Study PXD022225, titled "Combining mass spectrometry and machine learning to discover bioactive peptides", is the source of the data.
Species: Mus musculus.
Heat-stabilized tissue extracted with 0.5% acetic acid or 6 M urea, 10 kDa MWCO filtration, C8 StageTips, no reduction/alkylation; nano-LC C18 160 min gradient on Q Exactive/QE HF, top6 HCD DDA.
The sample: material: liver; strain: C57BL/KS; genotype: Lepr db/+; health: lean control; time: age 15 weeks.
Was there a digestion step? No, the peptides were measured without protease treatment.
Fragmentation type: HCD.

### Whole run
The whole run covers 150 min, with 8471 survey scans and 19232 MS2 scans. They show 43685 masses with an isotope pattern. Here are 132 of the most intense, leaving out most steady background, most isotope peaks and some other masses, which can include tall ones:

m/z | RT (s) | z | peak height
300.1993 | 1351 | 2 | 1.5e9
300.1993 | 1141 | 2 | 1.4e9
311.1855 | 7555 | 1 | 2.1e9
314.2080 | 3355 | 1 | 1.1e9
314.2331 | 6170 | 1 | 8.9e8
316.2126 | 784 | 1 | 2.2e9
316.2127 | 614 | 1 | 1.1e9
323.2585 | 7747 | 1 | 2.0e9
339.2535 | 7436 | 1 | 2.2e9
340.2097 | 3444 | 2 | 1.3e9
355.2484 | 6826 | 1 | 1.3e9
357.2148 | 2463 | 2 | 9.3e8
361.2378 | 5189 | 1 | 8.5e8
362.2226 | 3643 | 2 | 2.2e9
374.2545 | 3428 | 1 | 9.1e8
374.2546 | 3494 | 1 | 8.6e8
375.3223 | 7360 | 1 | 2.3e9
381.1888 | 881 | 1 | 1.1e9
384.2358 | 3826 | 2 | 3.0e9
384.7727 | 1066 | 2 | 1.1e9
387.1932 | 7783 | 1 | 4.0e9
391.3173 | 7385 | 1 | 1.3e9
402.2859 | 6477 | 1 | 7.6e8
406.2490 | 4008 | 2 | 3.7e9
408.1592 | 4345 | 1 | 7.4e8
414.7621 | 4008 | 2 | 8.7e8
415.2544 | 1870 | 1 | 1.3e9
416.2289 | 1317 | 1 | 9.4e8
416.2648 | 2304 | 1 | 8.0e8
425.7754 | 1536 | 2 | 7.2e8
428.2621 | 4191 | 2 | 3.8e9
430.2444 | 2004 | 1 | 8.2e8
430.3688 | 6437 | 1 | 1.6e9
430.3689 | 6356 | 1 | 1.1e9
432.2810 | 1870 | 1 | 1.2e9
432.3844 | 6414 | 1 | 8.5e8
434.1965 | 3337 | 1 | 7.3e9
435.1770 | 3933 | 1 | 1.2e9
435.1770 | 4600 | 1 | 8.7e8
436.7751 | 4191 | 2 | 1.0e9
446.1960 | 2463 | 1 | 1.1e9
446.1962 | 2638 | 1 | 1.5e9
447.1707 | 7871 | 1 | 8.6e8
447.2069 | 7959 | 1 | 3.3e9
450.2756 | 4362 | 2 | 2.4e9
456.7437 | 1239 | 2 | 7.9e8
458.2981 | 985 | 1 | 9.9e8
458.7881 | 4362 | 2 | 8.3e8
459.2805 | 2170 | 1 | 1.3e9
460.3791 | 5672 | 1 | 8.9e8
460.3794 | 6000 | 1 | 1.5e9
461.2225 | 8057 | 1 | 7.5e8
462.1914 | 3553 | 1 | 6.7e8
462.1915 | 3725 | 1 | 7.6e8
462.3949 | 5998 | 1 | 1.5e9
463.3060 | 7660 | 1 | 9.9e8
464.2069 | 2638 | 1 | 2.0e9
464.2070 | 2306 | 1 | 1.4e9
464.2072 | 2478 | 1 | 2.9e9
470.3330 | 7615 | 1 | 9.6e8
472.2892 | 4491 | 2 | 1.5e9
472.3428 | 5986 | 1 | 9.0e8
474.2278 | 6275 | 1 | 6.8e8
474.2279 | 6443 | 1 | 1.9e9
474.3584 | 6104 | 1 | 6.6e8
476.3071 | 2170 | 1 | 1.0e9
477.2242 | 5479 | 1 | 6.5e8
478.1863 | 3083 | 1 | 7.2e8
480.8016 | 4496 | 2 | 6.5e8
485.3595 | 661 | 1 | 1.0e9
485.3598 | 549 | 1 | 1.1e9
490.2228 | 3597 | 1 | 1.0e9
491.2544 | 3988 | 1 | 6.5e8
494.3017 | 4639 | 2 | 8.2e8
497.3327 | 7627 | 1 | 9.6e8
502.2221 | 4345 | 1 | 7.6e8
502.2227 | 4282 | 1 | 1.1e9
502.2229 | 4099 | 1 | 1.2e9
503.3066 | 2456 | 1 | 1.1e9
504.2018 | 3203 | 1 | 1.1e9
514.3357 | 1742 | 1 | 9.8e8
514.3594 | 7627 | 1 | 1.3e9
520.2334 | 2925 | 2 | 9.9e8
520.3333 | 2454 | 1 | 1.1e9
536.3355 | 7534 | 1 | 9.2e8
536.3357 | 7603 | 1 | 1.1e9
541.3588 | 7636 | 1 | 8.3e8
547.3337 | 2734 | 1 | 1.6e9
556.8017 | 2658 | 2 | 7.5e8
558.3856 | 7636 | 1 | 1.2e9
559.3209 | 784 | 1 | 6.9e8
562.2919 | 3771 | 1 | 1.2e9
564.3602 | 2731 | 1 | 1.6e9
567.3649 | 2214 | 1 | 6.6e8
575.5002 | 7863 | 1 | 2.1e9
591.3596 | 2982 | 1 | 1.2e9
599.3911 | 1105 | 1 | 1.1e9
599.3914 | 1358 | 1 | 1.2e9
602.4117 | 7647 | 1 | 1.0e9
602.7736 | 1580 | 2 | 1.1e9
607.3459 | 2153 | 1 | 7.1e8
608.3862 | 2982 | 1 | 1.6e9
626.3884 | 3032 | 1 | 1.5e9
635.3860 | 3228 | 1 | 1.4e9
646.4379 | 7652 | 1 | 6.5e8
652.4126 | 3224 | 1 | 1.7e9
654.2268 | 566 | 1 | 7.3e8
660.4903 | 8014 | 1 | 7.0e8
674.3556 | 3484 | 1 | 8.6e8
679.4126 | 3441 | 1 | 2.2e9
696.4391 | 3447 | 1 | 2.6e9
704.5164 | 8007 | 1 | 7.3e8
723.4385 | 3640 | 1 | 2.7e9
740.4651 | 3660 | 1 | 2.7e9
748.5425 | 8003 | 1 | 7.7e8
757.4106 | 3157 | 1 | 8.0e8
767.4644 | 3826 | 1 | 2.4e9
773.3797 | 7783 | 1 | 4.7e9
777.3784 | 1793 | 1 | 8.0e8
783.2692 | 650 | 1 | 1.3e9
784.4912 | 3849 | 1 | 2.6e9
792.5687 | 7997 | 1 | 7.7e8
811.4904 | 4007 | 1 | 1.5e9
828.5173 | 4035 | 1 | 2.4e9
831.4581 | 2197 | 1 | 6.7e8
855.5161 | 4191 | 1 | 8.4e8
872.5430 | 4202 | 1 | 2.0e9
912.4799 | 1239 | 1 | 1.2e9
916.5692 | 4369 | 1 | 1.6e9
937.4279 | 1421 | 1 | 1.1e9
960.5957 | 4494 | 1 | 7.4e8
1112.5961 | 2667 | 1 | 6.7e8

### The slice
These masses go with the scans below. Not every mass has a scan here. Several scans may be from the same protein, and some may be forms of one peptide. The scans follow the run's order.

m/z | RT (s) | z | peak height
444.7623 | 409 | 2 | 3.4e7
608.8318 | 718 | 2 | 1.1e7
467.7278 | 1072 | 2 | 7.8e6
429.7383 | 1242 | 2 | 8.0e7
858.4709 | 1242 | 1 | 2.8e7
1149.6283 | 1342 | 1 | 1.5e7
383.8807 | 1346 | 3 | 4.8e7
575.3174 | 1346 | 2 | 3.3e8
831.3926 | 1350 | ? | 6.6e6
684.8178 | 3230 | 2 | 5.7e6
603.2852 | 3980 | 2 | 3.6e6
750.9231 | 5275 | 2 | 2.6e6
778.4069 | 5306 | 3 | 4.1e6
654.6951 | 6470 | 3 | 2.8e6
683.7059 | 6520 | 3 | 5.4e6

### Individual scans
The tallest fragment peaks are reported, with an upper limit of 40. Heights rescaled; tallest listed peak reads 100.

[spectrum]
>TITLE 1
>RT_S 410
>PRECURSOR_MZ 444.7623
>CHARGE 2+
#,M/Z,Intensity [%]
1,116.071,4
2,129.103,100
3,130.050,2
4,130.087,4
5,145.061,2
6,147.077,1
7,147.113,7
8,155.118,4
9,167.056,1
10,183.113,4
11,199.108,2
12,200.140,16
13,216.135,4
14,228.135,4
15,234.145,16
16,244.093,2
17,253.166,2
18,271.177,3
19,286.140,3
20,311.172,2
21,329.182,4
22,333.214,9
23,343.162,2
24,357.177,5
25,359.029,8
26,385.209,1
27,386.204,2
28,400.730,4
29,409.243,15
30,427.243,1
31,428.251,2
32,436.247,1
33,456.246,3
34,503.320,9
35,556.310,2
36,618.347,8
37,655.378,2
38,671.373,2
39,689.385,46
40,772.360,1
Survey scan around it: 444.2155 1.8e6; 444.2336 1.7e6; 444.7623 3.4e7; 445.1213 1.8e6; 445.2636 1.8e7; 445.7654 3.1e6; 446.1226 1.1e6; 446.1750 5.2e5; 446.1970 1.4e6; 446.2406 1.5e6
What each peak is:
y1	147.113
y2	234.145
y3	333.214
y5	503.320
y6	618.347
y7	689.385
y8^2	409.243
b2	200.140
b3	271.177
b4	386.204
b6	556.310
b7	655.378
y1-18	129.103
y1-17	130.087
y2-18	216.135
y7-18	671.373
y8-17^2	400.730
b2-17	183.113
b3-18	253.166
p-17^2	436.247
internal-ADG	244.093
internal-DGI	286.140
internal-ADGI	357.177
internal-DGIV	385.209
ID: AKADGIVSK [99%]
Protein: Small ribosomal subunit protein eS21 (Rps21, Q9CQR2)

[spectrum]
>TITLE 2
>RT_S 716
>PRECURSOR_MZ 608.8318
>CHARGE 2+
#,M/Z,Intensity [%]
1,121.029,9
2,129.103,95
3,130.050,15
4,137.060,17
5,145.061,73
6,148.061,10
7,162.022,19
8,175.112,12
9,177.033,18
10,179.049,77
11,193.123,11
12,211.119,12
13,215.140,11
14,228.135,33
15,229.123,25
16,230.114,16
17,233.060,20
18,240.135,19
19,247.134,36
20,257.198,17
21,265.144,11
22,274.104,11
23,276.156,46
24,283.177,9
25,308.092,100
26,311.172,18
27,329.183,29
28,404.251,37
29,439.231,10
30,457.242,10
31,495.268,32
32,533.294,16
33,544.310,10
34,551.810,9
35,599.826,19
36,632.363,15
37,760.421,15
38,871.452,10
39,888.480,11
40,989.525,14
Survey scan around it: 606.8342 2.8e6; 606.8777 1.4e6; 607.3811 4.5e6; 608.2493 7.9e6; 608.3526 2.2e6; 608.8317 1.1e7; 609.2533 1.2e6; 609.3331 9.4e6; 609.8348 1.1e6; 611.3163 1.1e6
What each peak is:
y1	148.061
y2	276.156
y3	404.251
y4	533.294
y5	632.363
y6	760.421
y7	888.480
y8	989.525
y8^2	495.268
y9^2	551.810
b3	228.135
b4	329.183
b5	457.242
y1-18	130.050
y7-17	871.452
b4-18	311.172
b5-18	439.231
p-18^2	599.826
ID: GGLTQQVEKKE [99%]
Protein: Cysteine and glycine-rich protein 3 (Csrp3, P50462)

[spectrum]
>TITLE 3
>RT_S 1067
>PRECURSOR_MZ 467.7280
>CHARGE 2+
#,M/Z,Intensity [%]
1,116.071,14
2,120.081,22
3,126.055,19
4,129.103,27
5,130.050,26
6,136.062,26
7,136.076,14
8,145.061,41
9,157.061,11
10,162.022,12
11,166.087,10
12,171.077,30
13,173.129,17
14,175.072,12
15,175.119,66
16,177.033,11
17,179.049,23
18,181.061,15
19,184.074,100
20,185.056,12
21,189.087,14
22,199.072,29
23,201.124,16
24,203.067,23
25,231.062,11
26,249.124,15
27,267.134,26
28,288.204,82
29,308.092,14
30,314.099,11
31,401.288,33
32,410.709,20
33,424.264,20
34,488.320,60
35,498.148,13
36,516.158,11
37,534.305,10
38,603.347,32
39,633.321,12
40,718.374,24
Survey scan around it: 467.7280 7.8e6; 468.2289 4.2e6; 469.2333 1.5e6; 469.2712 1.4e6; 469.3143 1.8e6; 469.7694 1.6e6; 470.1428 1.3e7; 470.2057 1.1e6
What each peak is:
y1	175.119
y2	288.204
y3	401.288
y4	488.320
y5	603.347
y6	718.374
b2-18	199.072
b3-18	314.099
b5-18	516.158
a2	189.087
ID: ESDDSILR [99%]
Protein: Small ribosomal subunit protein eS21 (Rps21, Q9CQR2)

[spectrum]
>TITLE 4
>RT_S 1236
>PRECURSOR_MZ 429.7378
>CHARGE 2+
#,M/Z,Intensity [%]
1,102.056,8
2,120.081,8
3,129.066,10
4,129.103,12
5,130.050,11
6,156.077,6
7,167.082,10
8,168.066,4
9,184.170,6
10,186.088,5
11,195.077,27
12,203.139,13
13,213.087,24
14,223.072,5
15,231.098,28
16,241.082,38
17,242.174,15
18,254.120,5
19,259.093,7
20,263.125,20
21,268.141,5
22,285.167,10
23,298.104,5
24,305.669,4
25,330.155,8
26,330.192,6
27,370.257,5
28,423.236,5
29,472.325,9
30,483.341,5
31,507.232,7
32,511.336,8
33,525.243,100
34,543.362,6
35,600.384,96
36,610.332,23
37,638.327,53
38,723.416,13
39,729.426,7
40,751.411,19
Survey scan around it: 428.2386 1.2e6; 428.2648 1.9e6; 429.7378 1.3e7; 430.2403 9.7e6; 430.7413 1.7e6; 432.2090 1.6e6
What each peak is:
y2	203.139
y4	472.325
y5	543.362
y6	600.384
y7	729.426
b2	259.093
b2-18	241.082
b3-18	298.104
b5-18	525.243
b5-18^2	263.125
b6-18	638.327
b7-18	751.411
a1	102.056
a2	231.098
internal-GA	129.066
internal-GAR	285.167
ID: EEGARLLA [99%]
Protein: Translocon-associated protein subunit beta (Ssr2, Q9CPW5)

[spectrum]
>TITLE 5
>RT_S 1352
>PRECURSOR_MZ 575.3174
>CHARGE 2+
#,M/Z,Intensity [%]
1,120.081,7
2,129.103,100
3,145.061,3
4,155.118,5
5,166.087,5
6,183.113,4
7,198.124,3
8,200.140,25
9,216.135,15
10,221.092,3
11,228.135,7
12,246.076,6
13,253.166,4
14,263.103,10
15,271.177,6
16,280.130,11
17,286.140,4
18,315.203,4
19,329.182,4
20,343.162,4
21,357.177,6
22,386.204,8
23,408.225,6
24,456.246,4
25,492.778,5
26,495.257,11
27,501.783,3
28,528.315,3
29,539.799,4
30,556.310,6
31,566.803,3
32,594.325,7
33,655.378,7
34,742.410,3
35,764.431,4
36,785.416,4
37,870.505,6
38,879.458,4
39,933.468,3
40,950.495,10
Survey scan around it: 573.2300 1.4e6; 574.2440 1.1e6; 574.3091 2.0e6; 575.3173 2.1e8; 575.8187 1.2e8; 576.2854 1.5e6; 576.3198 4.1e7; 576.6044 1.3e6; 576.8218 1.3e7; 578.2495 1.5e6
Against scan 1, the neutral mass is about 261.11 Da heavier. Shared peaks include scan 1's b2, b3, b4, b6 and b7. Shifted by that mass: scan 1's y1 to 408.225 (y3 here), y2 to 495.257 (y4 here), y3 to 594.325 (y5 here), y5 to 764.431 (y7 here), y6 to 879.458 (y8 here).
What each peak is:
y1	166.087
y2	280.130
y3	408.225
y4	495.257
y5	594.325
y7	764.431
y8	879.458
y9	950.495
y10^2	539.799
b2	200.140
b3	271.177
b4	386.204
b6	556.310
b7	655.378
b8	742.410
b9	870.505
b10^2	492.778
y2-17	263.103
y9-17	933.468
b2-17	183.113
b3-18	253.166
a6	528.315
p-17^2	566.803
internal-SK-18	198.124
internal-SK	216.135
internal-DGI	286.140
internal-VSK	315.203
internal-ADGI	357.177
imm(F)	120.081
ID: AKADGIVSKNF [99%]
Protein: Small ribosomal subunit protein eS21 (Rps21, Q9CQR2)

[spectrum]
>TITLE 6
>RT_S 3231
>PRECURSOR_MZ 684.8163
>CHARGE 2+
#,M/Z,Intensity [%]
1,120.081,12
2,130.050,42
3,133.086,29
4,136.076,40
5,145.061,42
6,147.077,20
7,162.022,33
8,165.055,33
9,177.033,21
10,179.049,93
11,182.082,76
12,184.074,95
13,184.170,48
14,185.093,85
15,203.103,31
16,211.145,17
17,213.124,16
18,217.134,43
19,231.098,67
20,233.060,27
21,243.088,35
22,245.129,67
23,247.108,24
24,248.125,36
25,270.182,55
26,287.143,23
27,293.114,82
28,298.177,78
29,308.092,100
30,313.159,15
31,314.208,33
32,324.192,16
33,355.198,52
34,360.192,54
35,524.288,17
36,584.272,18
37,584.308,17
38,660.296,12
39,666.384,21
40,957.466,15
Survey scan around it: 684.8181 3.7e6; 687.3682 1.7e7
What each peak is:
y1	182.082
b2	185.093
b3	298.177
b4	355.198
b10	957.466
y2-18	293.114
a3	270.182
imm(Y)	136.076
ID: [Acetyl]-AALGSSSQNVTEY [90%]
Protein: General transcription factor IIF subunit 1 (Gtf2f1, Q3THK3)

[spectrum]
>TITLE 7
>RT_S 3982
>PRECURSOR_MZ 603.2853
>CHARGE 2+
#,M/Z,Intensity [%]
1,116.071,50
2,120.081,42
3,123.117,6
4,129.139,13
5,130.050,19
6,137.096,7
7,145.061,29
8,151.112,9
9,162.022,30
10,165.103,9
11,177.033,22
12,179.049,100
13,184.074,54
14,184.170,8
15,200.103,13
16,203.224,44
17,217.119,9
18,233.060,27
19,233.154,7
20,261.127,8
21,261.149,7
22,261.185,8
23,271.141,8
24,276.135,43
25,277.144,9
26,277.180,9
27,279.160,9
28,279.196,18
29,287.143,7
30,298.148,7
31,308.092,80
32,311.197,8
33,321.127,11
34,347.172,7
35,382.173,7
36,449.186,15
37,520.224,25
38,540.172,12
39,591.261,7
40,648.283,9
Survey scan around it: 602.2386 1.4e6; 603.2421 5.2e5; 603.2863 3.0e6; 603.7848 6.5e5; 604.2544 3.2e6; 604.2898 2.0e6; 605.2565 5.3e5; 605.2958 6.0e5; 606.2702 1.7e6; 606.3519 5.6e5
What each peak is:
y1	116.071
y2	217.119
b2	321.127
b3	449.186
b4	520.224
b5	591.261
b6	648.283
internal-AAG	200.103
internal-QAA	271.141
internal-FQA	347.172
imm(F)	120.081
ID: [Acetyl]-MFQAAGAAQATP [99%]
Protein: LIM domain-containing protein 2 (Limd2, Q8BGB5)

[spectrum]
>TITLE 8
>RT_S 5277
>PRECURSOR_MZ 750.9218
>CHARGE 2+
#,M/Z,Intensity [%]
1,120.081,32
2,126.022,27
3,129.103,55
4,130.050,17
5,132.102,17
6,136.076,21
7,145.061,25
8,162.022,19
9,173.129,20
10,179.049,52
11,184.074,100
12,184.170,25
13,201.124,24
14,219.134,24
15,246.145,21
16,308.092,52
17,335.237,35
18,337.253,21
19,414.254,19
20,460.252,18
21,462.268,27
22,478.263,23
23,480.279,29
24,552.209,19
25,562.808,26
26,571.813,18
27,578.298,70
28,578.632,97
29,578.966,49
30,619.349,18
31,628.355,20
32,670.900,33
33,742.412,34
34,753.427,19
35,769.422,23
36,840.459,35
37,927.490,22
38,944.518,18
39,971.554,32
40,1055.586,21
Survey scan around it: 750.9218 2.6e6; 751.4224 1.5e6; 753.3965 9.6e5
What each peak is:
y2	246.145
b7	769.422
b8	840.459
b9	927.490
b10	1055.586
b11^2	571.813
b12^2	628.355
y8-18^2	414.254
b11-18^2	562.808
b12-18^2	619.349
p-17^2	742.412
ID: EEGARLLASKSLLN [90%]
Protein: Translocon-associated protein subunit beta (Ssr2, Q9CPW5)

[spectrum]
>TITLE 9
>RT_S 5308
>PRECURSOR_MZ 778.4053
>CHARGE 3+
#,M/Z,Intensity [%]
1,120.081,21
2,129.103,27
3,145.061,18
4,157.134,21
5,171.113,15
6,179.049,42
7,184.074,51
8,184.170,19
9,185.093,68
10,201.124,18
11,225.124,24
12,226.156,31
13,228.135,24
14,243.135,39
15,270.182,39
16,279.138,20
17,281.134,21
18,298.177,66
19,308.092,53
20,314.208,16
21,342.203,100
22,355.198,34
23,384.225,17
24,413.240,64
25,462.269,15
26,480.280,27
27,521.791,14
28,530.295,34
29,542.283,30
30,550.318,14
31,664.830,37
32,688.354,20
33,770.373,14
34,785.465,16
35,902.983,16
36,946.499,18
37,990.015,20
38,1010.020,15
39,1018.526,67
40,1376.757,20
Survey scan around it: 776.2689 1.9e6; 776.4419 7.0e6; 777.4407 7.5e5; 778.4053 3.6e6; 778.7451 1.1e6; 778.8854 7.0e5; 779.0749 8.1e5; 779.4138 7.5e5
Relative to scan 6, this peptide measures about 964.58 Da heavier. The peaks in common include scan 6's b2, b3 and b4.
What each peak is:
y5	530.295
y7	785.465
y12	1376.757
y16^2	902.983
y17^2	946.499
y18^2	990.015
y19^2	1018.526
b2	185.093
b3	298.177
b4	355.198
y19-17^2	1010.020
a3	270.182
ID: [Acetyl]-AALGSSSQNVTEYVVRVPKNTA [90%]
Protein: General transcription factor IIF subunit 1 (Gtf2f1, Q3THK3)

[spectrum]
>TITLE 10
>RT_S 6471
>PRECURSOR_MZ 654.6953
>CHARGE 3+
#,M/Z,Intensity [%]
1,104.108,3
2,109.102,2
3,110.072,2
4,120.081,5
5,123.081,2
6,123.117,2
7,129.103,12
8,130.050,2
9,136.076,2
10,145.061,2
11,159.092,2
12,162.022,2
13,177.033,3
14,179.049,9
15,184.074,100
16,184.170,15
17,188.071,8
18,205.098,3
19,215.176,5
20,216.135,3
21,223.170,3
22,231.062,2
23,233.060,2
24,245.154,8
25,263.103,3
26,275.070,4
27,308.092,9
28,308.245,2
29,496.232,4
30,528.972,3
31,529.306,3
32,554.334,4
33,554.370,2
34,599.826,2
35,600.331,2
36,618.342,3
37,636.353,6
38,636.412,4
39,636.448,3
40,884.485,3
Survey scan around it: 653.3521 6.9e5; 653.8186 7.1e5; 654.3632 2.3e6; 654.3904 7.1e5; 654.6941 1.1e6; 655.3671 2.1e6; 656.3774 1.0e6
What each peak is:
b2	231.062
b8	884.485
b11^2	599.826
y2-17	263.103
imm(F)	120.081
b11^2 13C	600.331
ID: DDSILRLAKADGIVSKNF [60%]
Protein: Small ribosomal subunit protein eS21 (Rps21, Q9CQR2), if the peptide is right

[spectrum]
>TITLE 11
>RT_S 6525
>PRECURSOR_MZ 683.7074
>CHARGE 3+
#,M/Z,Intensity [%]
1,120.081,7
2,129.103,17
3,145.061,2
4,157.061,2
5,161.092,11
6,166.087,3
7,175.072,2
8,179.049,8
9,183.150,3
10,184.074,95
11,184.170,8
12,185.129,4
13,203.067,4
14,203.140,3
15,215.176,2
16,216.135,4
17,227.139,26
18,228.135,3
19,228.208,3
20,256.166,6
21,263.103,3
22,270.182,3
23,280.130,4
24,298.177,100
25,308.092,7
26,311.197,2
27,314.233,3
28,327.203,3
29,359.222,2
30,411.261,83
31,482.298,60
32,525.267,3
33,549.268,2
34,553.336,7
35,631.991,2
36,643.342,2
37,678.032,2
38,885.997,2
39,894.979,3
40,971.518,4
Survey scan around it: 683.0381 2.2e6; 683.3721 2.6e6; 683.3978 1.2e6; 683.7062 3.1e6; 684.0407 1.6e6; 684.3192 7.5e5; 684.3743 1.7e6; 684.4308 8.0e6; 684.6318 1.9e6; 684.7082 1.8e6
What each peak is:
y1	166.087
y2	280.130
b2	203.067
b9	971.518
b12^2	643.342
y2-17	263.103
a2	175.072
p-17^3	678.032
imm(F)	120.081
ID: SDDSILRLAKADGIVSKNF [90%]
Protein: Small ribosomal subunit protein eS21 (Rps21, Q9CQR2)

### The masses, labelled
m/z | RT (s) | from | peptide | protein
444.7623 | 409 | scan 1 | AKADGIVSK | Rps21
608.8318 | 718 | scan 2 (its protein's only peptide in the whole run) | GGLTQQVEKKE | Csrp3 (rests on one peptide)
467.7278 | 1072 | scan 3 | ESDDSILR | Rps21
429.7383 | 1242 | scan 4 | EEGARLLA | Ssr2
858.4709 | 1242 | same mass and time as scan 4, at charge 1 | EEGARLLA | Ssr2
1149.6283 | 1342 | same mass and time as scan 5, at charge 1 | AKADGIVSKNF | Rps21
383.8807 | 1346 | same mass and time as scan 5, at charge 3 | AKADGIVSKNF | Rps21
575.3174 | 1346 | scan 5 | AKADGIVSKNF | Rps21
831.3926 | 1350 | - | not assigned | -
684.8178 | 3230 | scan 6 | [Acetyl]-AALGSSSQNVTEY | Gtf2f1
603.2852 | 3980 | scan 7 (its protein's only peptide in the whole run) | [Acetyl]-MFQAAGAAQATP | Limd2 (rests on one peptide)
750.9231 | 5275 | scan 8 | EEGARLLASKSLLN | Ssr2
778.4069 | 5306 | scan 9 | [Acetyl]-AALGSSSQNVTEYVVRVPKNTA | Gtf2f1
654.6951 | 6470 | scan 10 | DDSILRLAKADGIVSKNF (uncertain) | Rps21, if the peptide is right
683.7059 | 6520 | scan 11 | SDDSILRLAKADGIVSKNF | Rps21

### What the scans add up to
- Scans 1, 3, 5 and 11: 4 peptides of Small ribosomal subunit protein eS21 (Rps21, Q9CQR2). These scans cover residues 64-83 of its 83 residues. Scan 10 may belong here too.
- Scans 4 and 8: 2 peptides of Translocon-associated protein subunit beta (Ssr2, Q9CPW5). These scans cover residues 18-31 of its 183 residues.
- Scans 6 and 9: 2 peptides of General transcription factor IIF subunit 1 (Gtf2f1, Q3THK3). These scans cover residues 2-23 of its 508 residues.